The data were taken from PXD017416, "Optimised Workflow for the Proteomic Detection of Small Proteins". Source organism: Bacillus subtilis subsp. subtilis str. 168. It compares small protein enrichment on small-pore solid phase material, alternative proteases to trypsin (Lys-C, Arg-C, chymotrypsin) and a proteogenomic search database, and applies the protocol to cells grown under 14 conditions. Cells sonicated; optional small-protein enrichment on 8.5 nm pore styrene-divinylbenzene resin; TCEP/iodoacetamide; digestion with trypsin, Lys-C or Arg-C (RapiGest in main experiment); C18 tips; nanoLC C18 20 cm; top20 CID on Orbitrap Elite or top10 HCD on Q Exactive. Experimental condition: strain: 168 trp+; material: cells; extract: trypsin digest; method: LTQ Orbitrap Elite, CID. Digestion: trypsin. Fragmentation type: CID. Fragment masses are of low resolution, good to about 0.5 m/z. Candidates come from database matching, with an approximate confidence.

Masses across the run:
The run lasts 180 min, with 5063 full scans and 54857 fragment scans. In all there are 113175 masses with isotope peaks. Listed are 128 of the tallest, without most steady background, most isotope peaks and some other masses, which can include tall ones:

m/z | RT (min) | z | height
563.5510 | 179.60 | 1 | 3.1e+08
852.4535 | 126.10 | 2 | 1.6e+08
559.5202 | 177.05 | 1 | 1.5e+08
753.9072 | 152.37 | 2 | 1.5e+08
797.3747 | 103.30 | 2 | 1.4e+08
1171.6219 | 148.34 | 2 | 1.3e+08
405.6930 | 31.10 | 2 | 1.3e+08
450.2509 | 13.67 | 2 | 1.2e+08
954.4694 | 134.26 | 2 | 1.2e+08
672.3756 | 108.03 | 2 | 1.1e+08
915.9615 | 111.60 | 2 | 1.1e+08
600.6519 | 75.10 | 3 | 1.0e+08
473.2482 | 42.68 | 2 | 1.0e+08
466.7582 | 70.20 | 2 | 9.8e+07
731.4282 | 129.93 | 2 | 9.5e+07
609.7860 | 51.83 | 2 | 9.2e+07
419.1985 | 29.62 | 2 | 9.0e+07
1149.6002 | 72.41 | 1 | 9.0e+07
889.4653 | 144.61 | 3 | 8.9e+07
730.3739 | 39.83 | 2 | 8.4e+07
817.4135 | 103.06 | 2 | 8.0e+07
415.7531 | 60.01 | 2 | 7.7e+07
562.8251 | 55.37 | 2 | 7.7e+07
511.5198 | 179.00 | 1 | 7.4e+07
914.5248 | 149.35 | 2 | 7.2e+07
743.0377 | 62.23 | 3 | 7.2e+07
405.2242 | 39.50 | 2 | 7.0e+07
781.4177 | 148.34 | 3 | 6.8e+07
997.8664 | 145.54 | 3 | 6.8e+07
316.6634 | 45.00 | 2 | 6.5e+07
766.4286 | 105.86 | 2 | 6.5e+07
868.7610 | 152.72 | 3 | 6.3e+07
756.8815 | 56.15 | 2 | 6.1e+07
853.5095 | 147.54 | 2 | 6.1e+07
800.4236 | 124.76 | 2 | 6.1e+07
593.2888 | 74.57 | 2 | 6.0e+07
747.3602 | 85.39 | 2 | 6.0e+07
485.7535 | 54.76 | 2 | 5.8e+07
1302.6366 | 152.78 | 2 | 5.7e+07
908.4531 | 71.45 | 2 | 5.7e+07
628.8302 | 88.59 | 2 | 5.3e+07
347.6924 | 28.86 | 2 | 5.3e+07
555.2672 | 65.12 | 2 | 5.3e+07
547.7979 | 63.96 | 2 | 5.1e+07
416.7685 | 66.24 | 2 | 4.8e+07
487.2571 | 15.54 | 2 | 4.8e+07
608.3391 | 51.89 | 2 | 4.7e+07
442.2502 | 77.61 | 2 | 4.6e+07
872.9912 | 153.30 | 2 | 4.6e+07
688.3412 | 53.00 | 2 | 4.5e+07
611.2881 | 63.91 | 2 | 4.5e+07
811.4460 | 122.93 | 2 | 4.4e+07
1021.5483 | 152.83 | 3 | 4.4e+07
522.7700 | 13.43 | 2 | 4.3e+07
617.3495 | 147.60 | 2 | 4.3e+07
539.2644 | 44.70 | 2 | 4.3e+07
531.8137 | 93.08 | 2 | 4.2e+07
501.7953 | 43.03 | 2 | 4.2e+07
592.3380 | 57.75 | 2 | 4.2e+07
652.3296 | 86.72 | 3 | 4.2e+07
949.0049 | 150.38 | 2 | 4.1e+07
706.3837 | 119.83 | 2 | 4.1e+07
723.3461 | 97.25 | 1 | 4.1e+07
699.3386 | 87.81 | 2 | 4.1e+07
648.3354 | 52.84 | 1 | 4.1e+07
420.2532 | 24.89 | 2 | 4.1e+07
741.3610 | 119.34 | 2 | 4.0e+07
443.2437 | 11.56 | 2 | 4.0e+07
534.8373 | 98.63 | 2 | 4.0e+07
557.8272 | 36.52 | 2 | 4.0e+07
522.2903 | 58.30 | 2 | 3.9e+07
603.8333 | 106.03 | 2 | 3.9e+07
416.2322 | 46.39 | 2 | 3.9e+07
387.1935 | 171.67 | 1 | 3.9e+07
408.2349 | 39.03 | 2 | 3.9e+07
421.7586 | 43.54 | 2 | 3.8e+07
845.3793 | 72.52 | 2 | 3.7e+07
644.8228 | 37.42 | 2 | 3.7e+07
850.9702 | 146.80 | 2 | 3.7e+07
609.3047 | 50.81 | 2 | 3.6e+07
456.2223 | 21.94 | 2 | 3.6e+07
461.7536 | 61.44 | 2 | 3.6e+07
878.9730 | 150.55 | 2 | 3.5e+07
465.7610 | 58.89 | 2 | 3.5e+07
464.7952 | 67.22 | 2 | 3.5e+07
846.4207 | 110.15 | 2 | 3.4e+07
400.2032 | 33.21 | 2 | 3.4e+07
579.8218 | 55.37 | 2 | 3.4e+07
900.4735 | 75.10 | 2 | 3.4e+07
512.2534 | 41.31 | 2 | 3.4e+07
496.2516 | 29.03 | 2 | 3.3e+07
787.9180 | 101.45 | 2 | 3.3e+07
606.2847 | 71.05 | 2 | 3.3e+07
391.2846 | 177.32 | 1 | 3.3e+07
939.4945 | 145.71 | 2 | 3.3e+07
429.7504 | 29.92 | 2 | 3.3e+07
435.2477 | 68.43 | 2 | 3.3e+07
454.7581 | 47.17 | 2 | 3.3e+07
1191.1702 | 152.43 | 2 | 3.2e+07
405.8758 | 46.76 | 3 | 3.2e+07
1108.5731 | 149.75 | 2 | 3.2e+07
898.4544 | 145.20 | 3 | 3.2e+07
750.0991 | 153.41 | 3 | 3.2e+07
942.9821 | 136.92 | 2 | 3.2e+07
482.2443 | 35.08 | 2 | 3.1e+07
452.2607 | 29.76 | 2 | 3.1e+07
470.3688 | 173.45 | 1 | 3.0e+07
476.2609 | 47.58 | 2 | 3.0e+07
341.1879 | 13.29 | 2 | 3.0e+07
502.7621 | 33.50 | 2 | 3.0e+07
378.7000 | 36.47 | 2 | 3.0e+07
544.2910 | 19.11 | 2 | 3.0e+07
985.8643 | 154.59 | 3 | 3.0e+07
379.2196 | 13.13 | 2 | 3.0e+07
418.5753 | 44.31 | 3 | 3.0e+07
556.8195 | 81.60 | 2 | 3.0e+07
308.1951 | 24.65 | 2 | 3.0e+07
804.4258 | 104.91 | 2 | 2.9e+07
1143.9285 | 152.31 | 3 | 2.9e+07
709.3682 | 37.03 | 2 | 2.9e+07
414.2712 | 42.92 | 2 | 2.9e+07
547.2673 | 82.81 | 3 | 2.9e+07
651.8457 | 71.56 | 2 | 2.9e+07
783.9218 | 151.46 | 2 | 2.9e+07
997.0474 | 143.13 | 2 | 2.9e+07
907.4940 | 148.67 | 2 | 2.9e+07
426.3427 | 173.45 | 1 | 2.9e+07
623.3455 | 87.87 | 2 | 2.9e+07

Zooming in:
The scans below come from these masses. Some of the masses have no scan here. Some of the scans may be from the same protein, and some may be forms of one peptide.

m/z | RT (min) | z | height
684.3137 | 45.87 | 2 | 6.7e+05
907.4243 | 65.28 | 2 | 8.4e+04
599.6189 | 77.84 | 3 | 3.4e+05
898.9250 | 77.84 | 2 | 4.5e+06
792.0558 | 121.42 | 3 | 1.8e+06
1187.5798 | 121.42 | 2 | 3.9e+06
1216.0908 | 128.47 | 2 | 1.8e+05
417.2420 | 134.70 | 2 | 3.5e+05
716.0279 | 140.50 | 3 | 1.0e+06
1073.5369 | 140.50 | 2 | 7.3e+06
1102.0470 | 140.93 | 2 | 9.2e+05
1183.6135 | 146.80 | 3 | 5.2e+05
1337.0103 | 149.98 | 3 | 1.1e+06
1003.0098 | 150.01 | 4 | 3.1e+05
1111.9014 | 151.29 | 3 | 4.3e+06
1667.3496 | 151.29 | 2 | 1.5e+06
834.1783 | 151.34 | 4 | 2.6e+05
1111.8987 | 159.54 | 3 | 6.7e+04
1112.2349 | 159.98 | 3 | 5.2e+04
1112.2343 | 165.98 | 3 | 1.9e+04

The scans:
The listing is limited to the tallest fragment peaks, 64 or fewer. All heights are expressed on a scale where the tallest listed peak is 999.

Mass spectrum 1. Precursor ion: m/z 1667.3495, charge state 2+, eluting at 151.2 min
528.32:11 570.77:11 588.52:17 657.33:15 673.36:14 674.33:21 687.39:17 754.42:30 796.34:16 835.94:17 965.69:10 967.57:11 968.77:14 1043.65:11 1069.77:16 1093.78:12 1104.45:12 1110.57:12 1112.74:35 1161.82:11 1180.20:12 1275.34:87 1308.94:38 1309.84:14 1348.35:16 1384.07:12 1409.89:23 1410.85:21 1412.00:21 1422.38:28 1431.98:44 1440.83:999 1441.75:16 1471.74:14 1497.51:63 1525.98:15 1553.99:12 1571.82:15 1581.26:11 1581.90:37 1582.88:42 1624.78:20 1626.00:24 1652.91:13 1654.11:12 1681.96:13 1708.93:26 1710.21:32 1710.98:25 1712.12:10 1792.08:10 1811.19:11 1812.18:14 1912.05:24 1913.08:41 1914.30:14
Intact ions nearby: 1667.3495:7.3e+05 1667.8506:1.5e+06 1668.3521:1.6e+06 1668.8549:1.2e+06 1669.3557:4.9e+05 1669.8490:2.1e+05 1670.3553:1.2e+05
Labelled peaks: 1308.94 (y13); 1309.84 (y13 iso1); 1409.89 (y14); 1410.85 (y14 iso1); 1581.90 (y16); 1582.88 (y16 iso1); 1624.78 (b15); 1912.05 (y20)
Peptide matches: {"EVLIPSFPVEPVDTTGAGDTFNAAFAVALAEGK": "90%"}

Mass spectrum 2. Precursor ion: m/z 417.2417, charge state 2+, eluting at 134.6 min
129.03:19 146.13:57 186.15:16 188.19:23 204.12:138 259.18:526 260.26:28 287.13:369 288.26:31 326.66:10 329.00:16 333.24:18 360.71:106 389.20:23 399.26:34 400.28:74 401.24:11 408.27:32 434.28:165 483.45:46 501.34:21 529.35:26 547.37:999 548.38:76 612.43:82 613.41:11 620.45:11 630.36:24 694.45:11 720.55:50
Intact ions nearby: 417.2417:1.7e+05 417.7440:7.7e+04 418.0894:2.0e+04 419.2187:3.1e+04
Labelled peaks: 186.15 (y2-H2O); 204.12 (y2); 259.18 (a2); 287.13 (b2); 333.24 (y3); 400.28 (b3); 401.24 (b3 iso1); 408.27 (p-H2O(2+)); 434.28 (y4); 483.45 (b4-H2O); 501.34 (b4); 529.35 (y5-H2O); 547.37 (y5); 548.38 (y5 iso1); 612.43 (b5-H2O); 613.41 (b5-H2O iso1); 630.36 (b5)
Peptide matches: {"(+26.02)-LFITEGK": "65%"}

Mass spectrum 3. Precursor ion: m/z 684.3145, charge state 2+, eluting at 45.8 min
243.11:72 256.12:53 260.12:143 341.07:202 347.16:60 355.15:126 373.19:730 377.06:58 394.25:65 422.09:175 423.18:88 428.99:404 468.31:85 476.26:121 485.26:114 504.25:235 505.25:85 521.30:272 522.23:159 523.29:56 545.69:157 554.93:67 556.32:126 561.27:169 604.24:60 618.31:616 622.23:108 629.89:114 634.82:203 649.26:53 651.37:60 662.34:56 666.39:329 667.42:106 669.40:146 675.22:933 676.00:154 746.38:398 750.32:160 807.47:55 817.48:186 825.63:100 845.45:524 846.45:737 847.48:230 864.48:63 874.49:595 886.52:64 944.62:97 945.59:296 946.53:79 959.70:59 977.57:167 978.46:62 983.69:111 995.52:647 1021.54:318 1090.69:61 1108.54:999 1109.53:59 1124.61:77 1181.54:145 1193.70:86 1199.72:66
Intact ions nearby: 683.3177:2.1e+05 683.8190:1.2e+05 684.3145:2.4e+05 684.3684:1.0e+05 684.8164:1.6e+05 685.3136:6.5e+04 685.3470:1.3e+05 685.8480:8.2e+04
Labelled peaks: 243.11 (b2-NH3); 260.12 (b2); 347.16 (b3); 355.15 (y3-H2O); 373.19 (y3); 476.26 (b4-H2O); 504.25 (y4); 505.25 (y4 iso1); 554.93 (y11(2+)); 561.27 (y5); 604.24 (b6-H2O); 618.31 (y6); 622.23 (b6); 634.82 (y12(2+)); 675.22 (p-H2O(2+)); 746.38 (y7); 750.32 (b7); 807.47 (b8); 817.48 (y8); 846.45 (b9-H2O); 847.48 (b9-H2O iso1); 864.48 (b9); 874.49 (y9); 995.52 (b10); 1021.54 (y10); 1108.54 (y11); 1109.53 (y11 iso1)
Peptide matches: {"VC(+57.02)SFGAQGGMPTR": "99%"}

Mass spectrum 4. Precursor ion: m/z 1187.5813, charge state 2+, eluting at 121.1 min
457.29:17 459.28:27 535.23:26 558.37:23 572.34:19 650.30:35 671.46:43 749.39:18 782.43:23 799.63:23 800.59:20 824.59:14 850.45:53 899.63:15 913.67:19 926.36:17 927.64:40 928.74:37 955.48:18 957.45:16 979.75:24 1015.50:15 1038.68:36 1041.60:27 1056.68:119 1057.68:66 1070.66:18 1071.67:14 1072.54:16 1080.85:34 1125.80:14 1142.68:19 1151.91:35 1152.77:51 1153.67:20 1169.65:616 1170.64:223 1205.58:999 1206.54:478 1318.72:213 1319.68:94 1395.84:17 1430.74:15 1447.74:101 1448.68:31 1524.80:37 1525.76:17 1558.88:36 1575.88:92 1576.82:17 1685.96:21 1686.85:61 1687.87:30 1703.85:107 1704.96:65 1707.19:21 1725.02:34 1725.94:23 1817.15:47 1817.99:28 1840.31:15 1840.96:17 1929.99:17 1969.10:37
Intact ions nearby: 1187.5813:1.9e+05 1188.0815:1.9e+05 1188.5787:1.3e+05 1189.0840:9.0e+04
Labelled peaks: 535.23 (y4); 558.37 (b5); 650.30 (y5); 671.46 (b6); 749.39 (y6); 782.43 (b7-NH3); 799.63 (b7); 850.45 (y7); 927.64 (b8); 1038.68 (b9-H2O); 1056.68 (b9); 1057.68 (b9 iso1); 1080.85 (y18(2+)); 1152.77 (b10-NH3); 1153.67 (b10-NH3 iso1); 1169.65 (b10); 1170.64 (b10 iso1); 1205.58 (y10); 1206.54 (y10 iso1); 1318.72 (y11); 1319.68 (y11 iso1); 1395.84 (b12); 1447.74 (y12); 1448.68 (y12 iso1); 1524.80 (b13); 1525.76 (b13 iso1); 1558.88 (y13-NH3); 1575.88 (y13); 1576.82 (y13 iso1); 1685.96 (y14-H2O); 1686.85 (y14-NH3); 1687.87 (y14-NH3 iso1); 1703.85 (y14); 1704.96 (y14 iso1); 1725.02 (b15); 1725.94 (b15 iso1); 1969.10 (b17)
Peptide matches: {"VDMVLIQQEIPEETVDEVC(+57.02)K": "99%"}

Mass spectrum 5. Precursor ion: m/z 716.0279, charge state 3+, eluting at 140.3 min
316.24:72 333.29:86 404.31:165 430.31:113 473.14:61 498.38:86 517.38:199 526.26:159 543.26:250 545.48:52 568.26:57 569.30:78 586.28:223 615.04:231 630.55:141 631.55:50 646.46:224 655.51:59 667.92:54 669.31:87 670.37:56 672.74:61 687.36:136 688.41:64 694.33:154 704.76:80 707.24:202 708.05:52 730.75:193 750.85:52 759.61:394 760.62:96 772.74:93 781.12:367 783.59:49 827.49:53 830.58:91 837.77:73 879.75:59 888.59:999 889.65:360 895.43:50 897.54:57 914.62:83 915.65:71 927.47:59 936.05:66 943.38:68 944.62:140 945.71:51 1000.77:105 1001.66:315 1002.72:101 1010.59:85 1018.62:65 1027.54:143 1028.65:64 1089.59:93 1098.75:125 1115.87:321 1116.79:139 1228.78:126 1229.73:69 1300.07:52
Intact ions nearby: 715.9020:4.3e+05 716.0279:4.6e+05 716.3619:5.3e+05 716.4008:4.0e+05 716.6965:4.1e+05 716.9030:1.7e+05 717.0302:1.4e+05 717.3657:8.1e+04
Labelled peaks: 517.38 (y4); 545.48 (b11(2+)); 568.26 (b6-H2O); 569.30 (b6-NH3); 586.28 (b6); 646.46 (y5); 669.31 (b7-H2O); 687.36 (b7); 688.41 (b7 iso1); 694.33 (b14(2+)); 730.75 (y13(2+)); 759.61 (y6); 760.62 (y6 iso1); 781.12 (y14(2+)); 827.49 (a9); 830.58 (y7); 837.77 (y15(2+)); 879.75 (b17(2+)); 936.05 (b18(2+)); 944.62 (y8); 945.71 (y8 iso1); 1000.77 (b19(2+) or y18-H2O(2+)); 1018.62 (b10); 1089.59 (b11)
Peptide matches: {"GANDDITPAYALNALEQIEK": "99%"}

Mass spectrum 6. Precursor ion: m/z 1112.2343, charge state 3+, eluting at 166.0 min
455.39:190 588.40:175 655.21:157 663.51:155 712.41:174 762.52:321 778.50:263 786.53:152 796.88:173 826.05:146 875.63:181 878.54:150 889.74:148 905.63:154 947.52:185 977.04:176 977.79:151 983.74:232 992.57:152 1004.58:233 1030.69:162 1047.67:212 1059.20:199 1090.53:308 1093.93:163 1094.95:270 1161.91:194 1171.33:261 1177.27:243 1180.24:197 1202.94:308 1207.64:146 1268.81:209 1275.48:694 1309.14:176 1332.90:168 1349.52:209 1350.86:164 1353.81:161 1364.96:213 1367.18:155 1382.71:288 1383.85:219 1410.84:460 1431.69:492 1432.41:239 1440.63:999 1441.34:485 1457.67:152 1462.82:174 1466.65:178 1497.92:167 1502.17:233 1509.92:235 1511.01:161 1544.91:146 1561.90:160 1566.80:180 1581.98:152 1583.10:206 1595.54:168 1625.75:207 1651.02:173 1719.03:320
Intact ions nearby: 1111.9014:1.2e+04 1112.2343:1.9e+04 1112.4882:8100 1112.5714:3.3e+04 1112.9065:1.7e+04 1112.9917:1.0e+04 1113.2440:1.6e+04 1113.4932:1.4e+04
Labelled peaks: 455.39 (b4); 588.40 (y6); 762.52 (b14(2+)); 786.53 (b7); 905.63 (y9 or b18(2+)); 1004.58 (b20-H2O(2+)); 1047.67 (y11); 1171.33 (b23-H2O(2+)); 1177.27 (y24(2+)); 1180.24 (b23(2+)); 1275.48 (y26(2+)); 1410.84 (y14); 1431.69 (y29-H2O(2+)); 1440.63 (y29(2+)); 1466.65 (b29(2+)); 1502.17 (b30(2+)); 1544.91 (y31-H2O(2+))
Peptide matches: {"EVLIPSFPVEPVDTTGAGDTFN(+0.98)AAFAVALAEGK": "30%", "EVLIPSFPVEPVDTTGAGDTFNAAFAVALAEGK with an M+1 precursor": "10%"}
The 1 Da shift has two readings: isotope or deamidation.

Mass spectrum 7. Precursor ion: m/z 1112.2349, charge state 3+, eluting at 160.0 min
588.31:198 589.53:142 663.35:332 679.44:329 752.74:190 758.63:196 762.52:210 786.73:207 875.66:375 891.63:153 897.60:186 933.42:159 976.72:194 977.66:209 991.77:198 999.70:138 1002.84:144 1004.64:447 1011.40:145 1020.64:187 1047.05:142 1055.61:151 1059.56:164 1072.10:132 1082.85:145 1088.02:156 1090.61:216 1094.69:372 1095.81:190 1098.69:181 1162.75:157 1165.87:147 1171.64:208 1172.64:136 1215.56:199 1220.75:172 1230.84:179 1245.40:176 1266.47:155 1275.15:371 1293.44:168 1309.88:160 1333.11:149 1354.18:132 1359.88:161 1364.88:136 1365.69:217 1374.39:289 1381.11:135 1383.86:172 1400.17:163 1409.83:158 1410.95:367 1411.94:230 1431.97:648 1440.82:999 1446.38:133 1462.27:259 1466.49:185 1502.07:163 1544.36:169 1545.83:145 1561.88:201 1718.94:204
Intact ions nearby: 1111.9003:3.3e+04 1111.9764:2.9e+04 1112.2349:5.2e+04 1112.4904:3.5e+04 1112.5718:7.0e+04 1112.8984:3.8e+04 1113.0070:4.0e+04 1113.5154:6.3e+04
Labelled peaks: 588.31 (y6); 758.63 (y8); 786.73 (b7); 976.72 (y10); 1004.64 (b20-H2O(2+)); 1162.75 (y12); 1275.15 (y26(2+)); 1309.88 (y13); 1374.39 (b27(2+)); 1409.83 (b28(2+)); 1410.95 (y14); 1411.94 (y14 iso1); 1431.97 (y29-H2O(2+)); 1440.82 (y29(2+)); 1466.49 (b29(2+)); 1502.07 (b30(2+))
Peptide matches: {"EVLIPSFPVEPVDTTGAGDTFN(+0.98)AAFAVALAEGK": "85%"}

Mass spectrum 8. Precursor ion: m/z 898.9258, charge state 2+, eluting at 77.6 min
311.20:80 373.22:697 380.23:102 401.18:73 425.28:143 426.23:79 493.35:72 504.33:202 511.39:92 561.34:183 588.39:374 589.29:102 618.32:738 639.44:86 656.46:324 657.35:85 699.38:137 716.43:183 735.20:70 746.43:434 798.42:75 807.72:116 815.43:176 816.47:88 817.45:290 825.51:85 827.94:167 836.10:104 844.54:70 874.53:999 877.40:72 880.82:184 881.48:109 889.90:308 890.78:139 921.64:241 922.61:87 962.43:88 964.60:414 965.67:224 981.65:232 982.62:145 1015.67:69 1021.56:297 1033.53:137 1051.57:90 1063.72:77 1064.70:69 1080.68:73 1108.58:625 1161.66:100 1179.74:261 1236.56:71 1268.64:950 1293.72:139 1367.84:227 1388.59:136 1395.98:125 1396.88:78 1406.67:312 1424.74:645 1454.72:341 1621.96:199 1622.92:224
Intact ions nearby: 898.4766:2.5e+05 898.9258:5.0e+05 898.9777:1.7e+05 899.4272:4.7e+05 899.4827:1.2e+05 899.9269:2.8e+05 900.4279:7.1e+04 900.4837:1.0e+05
Compared with scan 3, the neutral mass is about 429.22 Da heavier. The peaks in common include scan 3's y4, y5, y6, y7, y8, y9, y10 and y11. Moved by the same mass: that scan's b6 to 1051.57 (b11 here), b7 to 1179.74 (b12 here), b8 to 1236.56 (b13 here), b9 to 1293.72 (b14 here), b10 to 1424.74 (b15 here).
Labelled peaks: 373.22 (y3); 504.33 (y4); 511.39 (b6-H2O); 561.34 (y5); 618.32 (y6); 746.43 (y7); 817.45 (y8); 827.94 (y16(2+)); 874.53 (y9); 889.90 (p-H2O(2+)); 962.43 (b10-H2O); 1021.56 (y10); 1033.53 (b11-H2O); 1051.57 (b11); 1108.58 (y11); 1161.66 (b12-H2O); 1179.74 (b12); 1236.56 (b13); 1268.64 (y12); 1293.72 (b14); 1406.67 (b15-H2O); 1424.74 (b15); 1454.72 (y14); 1622.92 (b17)
Peptide matches: {"AASLSVC(+57.02)SFGAQGGMPTR": "99%"}

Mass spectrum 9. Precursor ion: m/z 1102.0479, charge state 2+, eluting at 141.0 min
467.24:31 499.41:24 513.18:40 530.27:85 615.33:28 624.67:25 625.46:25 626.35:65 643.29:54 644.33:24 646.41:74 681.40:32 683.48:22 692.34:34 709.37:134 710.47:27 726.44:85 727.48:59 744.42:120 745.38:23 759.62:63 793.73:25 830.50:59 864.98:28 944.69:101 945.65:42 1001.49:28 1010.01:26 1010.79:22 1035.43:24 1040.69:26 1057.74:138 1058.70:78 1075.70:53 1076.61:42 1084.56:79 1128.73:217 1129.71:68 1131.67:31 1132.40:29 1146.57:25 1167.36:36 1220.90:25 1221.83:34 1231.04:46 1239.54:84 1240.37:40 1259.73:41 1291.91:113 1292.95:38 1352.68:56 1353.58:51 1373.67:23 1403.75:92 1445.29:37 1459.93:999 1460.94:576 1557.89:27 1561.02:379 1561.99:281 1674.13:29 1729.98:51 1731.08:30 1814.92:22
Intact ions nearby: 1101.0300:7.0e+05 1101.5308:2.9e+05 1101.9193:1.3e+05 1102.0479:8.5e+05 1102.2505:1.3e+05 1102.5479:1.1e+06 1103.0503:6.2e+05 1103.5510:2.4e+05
Labelled peaks: 499.41 (y4-H2O); 513.18 (b5-NH3); 530.27 (b5); 615.33 (a6); 626.35 (b6-NH3); 643.29 (b6); 644.33 (b6 iso1); 646.41 (y5); 726.44 (b7-H2O); 744.42 (b7); 745.38 (b7 iso1); 759.62 (y6); 830.50 (y7); 944.69 (y8); 945.65 (y8 iso1); 1040.69 (y9-NH3); 1057.74 (y9); 1075.70 (b10); 1076.61 (b10 iso1); 1128.73 (y10); 1146.57 (b11); 1259.73 (b12); 1291.91 (y11); 1292.95 (y11 iso1); 1373.67 (b13); 1459.93 (y13); 1460.94 (y13 iso1); 1557.89 (b15); 1561.02 (y14); 1561.99 (y14 iso1); 1674.13 (y15); 1814.92 (b17)
Peptide matches: {"(+57.02)-GANDDITPAYALNALEQIEK": "45%", "GANDD(+57.02)ITPAYALNALEQIEK": "10%", "GAND(+57.02)DITPAYALNALEQIEK": "10%"}
Positional isomers that this scan does not fully resolve.

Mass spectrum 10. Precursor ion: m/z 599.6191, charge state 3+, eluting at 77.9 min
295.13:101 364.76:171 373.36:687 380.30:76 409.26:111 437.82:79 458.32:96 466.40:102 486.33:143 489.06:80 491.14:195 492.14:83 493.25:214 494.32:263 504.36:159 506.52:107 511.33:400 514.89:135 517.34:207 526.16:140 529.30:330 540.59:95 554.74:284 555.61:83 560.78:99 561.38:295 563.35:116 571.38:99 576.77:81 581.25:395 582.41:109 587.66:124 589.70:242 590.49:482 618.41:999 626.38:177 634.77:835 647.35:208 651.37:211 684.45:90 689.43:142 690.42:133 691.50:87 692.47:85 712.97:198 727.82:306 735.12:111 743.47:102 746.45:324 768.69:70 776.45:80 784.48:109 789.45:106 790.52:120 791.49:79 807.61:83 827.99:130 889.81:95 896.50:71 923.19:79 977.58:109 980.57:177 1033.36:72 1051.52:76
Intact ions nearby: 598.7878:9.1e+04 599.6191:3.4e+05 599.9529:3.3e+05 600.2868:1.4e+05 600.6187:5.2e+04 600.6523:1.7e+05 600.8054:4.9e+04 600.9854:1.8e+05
Same neutral mass as scan 8, in a different charge state and at about the same time. The peaks in common include scan 8's b11, y3, y4, y5, y6, y7 and y16(2+).
Labelled peaks: 373.36 (y3); 409.26 (y8(2+)); 437.82 (y9(2+)); 486.33 (y4-H2O); 504.36 (y4); 511.33 (y10(2+)); 517.34 (b11-H2O(2+)); 529.30 (b6); 561.38 (y5); 590.49 (b12(2+)); 618.41 (y6); 634.77 (y12(2+)); 647.35 (b14(2+)); 684.45 (y13(2+)); 689.43 (b7); 712.97 (b15(2+)); 727.82 (y14(2+)); 746.45 (y7); 776.45 (b8); 784.48 (y15(2+)); 827.99 (y16(2+)); 980.57 (b10); 1051.52 (b11)
Peptide matches: {"AASLSVC(+57.02)SFGAQGGMPTR": "99%"}

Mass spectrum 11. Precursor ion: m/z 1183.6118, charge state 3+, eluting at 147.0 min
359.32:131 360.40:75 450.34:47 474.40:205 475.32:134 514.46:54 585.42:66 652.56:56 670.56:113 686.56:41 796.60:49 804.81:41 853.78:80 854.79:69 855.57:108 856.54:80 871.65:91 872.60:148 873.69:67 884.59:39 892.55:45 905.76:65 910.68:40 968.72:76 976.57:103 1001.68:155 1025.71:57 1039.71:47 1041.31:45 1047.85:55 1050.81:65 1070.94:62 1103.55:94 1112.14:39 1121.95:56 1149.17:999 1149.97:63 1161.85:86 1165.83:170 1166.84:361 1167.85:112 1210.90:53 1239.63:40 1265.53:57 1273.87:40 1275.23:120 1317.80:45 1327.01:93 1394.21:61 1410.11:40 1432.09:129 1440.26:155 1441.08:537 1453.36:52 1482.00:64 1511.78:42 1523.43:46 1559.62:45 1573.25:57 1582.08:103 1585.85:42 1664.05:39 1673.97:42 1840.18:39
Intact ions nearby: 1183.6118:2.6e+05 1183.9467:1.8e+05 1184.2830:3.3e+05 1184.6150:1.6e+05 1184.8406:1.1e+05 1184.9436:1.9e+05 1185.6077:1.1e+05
Labelled peaks: 652.56 (b6-H2O); 670.56 (b6); 855.57 (y18(2+)); 905.76 (y9); 976.57 (y10); 1001.68 (b9); 1047.85 (y11); 1161.85 (y12); 1327.01 (b12); 1432.09 (b28(2+)); 1440.26 (y29(2+)); 1582.08 (y16); 1840.18 (b17)
Peptide matches: {"SKEVLIPSFPVEPVDTTGAGDTFNAAFAVALAEGK": "90%"}

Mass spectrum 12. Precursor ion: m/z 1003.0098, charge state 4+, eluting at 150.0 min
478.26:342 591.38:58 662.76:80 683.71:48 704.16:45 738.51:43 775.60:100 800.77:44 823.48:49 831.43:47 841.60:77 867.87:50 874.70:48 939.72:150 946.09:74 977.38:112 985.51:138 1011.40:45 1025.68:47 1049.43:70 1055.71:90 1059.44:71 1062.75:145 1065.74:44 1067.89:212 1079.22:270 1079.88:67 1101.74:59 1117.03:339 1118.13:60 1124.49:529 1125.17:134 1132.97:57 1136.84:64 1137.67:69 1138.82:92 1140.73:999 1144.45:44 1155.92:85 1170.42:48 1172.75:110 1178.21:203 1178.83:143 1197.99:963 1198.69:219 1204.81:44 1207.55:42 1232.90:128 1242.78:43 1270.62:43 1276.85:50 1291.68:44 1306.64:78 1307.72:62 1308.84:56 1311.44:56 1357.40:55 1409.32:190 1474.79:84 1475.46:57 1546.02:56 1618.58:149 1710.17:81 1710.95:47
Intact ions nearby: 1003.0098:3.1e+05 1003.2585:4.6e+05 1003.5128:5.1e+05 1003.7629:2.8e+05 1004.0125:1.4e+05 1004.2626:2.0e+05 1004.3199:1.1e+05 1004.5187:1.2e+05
Labelled peaks: 478.26 (y4); 591.38 (y5); 662.76 (y6); 775.60 (y7); 1011.40 (b18(2+)); 1025.68 (b9-NH3); 1062.75 (y10); 1067.89 (b19(2+)); 1079.22 (b29(3+)); 1117.03 (b30(3+)); 1124.49 (b20(2+)); 1137.67 (b10-H2O); 1138.82 (y21(2+)); 1178.21 (b32(3+)); 1197.99 (b21(2+)); 1207.55 (y22(2+)); 1276.85 (y12); 1475.46 (y27-H2O(2+)); 1710.17 (b31(2+))
Peptide matches: {"(-17.03)-QETIDHATYLTPNEHEASILFPELTISEALALYPAK": "90%"}

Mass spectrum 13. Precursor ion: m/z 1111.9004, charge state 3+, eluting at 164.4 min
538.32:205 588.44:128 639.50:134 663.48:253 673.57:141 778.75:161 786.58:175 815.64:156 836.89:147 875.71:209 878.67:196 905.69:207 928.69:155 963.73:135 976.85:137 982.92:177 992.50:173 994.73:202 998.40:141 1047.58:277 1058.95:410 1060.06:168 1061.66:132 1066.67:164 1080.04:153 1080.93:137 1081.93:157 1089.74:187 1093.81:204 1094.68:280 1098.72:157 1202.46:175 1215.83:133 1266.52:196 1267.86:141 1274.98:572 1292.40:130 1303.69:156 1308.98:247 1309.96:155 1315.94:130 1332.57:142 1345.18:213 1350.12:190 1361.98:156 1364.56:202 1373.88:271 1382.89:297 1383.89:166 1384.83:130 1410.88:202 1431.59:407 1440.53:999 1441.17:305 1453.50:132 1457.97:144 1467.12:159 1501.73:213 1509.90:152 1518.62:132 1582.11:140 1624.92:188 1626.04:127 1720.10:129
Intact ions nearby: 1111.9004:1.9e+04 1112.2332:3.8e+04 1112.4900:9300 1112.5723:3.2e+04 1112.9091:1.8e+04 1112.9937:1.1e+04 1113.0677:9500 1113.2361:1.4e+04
Against scan 7, the neutral mass is about 1.00 Da lighter. The peaks in common include scan 7's b7, b30(2+), y6, y10, y26(2+) and y29(2+).
Labelled peaks: 588.44 (y6); 639.50 (b6); 786.58 (b7); 905.69 (y9 or b18(2+)); 976.85 (y10); 1047.58 (y11); 1274.98 (y26(2+)); 1308.98 (y13); 1309.96 (y13 iso1); 1373.88 (b27(2+)); 1431.59 (y29-H2O(2+)); 1440.53 (y29(2+)); 1501.73 (b30(2+)); 1624.92 (b15); 1626.04 (b15 iso1)
Peptide matches: {"EVLIPSFPVEPVDTTGAGDTFNAAFAVALAEGK": "90%"}

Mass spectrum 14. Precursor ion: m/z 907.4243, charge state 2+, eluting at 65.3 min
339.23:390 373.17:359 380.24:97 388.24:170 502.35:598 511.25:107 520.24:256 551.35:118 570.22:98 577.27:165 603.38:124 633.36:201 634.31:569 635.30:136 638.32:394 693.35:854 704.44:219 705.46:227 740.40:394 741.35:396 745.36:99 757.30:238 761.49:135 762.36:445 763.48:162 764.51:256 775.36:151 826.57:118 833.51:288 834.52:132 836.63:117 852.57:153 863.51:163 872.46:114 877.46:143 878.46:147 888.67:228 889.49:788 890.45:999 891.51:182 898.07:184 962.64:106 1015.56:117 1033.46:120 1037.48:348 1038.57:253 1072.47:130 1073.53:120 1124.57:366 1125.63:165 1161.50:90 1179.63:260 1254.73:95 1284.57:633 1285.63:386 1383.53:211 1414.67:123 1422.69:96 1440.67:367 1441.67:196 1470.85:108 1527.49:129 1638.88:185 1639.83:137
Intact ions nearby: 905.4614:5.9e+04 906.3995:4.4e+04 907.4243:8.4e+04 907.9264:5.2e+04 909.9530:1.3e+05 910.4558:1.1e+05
Labelled peaks: 373.17 (y3); 511.25 (b6-H2O); 520.24 (y4); 577.27 (y5); 634.31 (y6); 635.30 (y6 iso1); 745.36 (y7-NH3); 762.36 (y7); 763.48 (y7 iso1); 833.51 (y8); 834.52 (y8 iso1); 872.46 (y9-H2O); 890.45 (y9); 891.51 (y9 iso1); 898.07 (p-H2O(2+)); 1033.46 (b11-H2O); 1037.48 (y10); 1038.57 (y10 iso1); 1124.57 (y11); 1125.63 (y11 iso1); 1161.50 (b12-H2O); 1179.63 (b12); 1284.57 (y12); 1285.63 (y12 iso1); 1383.53 (y13); 1422.69 (b15-H2O); 1440.67 (b15); 1441.67 (b15 iso1); 1638.88 (b17); 1639.83 (b17 iso1)
Peptide matches: {"AASLSVC(+57.02)SFGAQGGM(+15.99)PTR with an M+1 precursor": "99%"}

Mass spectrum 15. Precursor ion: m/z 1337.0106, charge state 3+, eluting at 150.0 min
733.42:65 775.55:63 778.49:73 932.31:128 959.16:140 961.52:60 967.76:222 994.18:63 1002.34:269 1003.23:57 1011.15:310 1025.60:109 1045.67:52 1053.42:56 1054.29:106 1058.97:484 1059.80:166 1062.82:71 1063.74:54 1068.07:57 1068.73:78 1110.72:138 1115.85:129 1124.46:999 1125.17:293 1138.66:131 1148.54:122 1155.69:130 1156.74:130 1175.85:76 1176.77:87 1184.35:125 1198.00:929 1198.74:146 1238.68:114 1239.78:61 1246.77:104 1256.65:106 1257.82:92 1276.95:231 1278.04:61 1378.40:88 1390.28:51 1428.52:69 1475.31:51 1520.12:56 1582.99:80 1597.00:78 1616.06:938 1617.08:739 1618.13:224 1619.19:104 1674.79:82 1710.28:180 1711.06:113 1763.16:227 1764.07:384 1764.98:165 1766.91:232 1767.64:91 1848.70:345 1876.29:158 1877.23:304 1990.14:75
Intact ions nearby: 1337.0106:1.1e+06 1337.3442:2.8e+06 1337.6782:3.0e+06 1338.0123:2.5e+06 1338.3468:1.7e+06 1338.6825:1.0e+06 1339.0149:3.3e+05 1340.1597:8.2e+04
Same neutral mass as scan 12, in a different charge state and at about the same time. The peaks in common include scan 12's b18(2+), b20(2+), b21(2+), b31(2+), y7, y10 and y12.
Labelled peaks: 775.55 (y7); 778.49 (b7); 932.31 (b16(2+)); 967.76 (b17(2+)); 1002.34 (b18-H2O(2+)); 1011.15 (b18(2+)); 1025.60 (b9-NH3); 1045.67 (y10-NH3); 1058.97 (b19-H2O(2+)); 1062.82 (y10); 1063.74 (y10 iso1); 1124.46 (b20(2+)); 1138.66 (b10-NH3 or y21(2+)); 1155.69 (b10); 1175.85 (y11); 1198.00 (b21(2+)); 1238.68 (b11-H2O); 1256.65 (b11); 1257.82 (b11 iso1); 1276.95 (y12); 1278.04 (y12 iso1); 1597.00 (b14); 1616.06 (y15); 1617.08 (y15 iso1); 1674.79 (b30(2+)); 1710.28 (b31(2+)); 1763.16 (y16); 1876.29 (y17)
Peptide matches: {"(-17.03)-QETIDHATYLTPNEHEASILFPELTISEALALYPAK": "99%"}

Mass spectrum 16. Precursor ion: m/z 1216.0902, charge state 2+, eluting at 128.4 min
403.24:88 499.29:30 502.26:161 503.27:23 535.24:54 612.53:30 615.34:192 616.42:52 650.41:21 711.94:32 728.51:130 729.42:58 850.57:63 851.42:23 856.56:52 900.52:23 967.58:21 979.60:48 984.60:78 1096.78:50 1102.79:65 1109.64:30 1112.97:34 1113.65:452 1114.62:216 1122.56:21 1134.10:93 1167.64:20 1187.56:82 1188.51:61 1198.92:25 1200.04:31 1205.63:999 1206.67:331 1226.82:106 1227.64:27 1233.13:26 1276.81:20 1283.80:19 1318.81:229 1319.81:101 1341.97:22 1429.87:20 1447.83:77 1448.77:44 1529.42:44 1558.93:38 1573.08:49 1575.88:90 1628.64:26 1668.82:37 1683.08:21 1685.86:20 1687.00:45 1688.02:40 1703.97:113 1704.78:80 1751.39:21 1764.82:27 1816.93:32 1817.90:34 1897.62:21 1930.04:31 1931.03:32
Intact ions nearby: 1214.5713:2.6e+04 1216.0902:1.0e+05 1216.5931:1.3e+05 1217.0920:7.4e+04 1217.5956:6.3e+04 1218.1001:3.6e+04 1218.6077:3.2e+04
Against scan 4, this peptide measures about 57.02 Da heavier. Shared peaks include that scan's y4, y5, y7, y10, y11, y12, y13 and y14. Shifted by that mass: that scan's b5 to 615.34, b6 to 728.51, b7 to 856.56, b8 to 984.60, b9 to 1113.65.
Labelled peaks: 403.24 (b3); 502.26 (b4); 503.27 (b4 iso1); 535.24 (y4); 615.34 (b5); 616.42 (b5 iso1); 650.41 (y5); 728.51 (b6); 729.42 (b6 iso1); 850.57 (y7); 851.42 (y7 iso1); 856.56 (b7); 967.58 (b8-NH3); 979.60 (y8); 984.60 (b8); 1096.78 (b9-NH3); 1113.65 (b9); 1114.62 (b9 iso1); 1187.56 (y10-H2O); 1205.63 (y10); 1206.67 (y10 iso1); 1226.82 (b10); 1227.64 (b10 iso1); 1318.81 (y11); 1319.81 (y11 iso1); 1429.87 (y12-H2O); 1447.83 (y12); 1448.77 (y12 iso1); 1558.93 (y13-NH3); 1575.88 (y13); 1683.08 (b14); 1685.86 (y14-H2O); 1703.97 (y14); 1704.78 (y14 iso1); 1764.82 (b15-NH3); 1816.93 (y15); 1817.90 (y15 iso1); 1930.04 (y16); 1931.03 (y16 iso1)
Peptide matches: {"(+57.02)-VDMVLIQQEIPEETVDEVC(+57.02)K": "75%"}

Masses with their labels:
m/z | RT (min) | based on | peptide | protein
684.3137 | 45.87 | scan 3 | VC(+57.02)SFGAQGGMPTR | rbsK
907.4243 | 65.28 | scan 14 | AASLSVC(+57.02)SFGAQGGM(+15.99)PTR with an M+1 precursor | rbsK
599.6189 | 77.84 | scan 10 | AASLSVC(+57.02)SFGAQGGMPTR | rbsK
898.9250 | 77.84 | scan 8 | AASLSVC(+57.02)SFGAQGGMPTR | rbsK
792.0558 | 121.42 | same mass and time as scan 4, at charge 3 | VDMVLIQQEIPEETVDEVC(+57.02)K | rbsK
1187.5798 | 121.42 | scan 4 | VDMVLIQQEIPEETVDEVC(+57.02)K | rbsK
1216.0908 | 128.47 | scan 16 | (+57.02)-VDMVLIQQEIPEETVDEVC(+57.02)K (uncertain) | rbsK, if the peptide is right
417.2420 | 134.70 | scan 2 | (+26.02)-LFITEGK (uncertain) | rbsK, if the peptide is right
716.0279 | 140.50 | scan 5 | GANDDITPAYALNALEQIEK | rbsK
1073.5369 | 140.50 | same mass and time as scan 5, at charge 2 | GANDDITPAYALNALEQIEK | rbsK
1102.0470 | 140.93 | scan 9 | (+57.02)-GANDDITPAYALNALEQIEK (only a guess) | rbsK, if the peptide is right
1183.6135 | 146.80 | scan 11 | SKEVLIPSFPVEPVDTTGAGDTFNAAFAVALAEGK | rbsK
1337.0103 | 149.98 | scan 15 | (-17.03)-QETIDHATYLTPNEHEASILFPELTISEALALYPAK | rbsK
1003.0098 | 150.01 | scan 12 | (-17.03)-QETIDHATYLTPNEHEASILFPELTISEALALYPAK | rbsK
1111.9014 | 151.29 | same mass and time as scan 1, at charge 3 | EVLIPSFPVEPVDTTGAGDTFNAAFAVALAEGK | rbsK
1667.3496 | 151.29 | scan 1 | EVLIPSFPVEPVDTTGAGDTFNAAFAVALAEGK | rbsK
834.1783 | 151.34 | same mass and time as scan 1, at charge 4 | EVLIPSFPVEPVDTTGAGDTFNAAFAVALAEGK | rbsK
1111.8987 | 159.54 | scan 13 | EVLIPSFPVEPVDTTGAGDTFNAAFAVALAEGK | rbsK
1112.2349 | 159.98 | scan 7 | EVLIPSFPVEPVDTTGAGDTFN(+0.98)AAFAVALAEGK | rbsK
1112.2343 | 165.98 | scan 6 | EVLIPSFPVEPVDTTGAGDTFN(+0.98)AAFAVALAEGK (only a guess) | rbsK, if the peptide is right

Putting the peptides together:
- Scans 1, 3, 4, 5, 7, 8, 10, 11, 12, 13, 14 and 15: 7 peptides of Ribokinase (rbsK, P36945). These scans cover residues 111-150, 171-206, 222-256 and 268-285 of its 293 residues. Scans 2, 6, 9 and 16 may belong here too.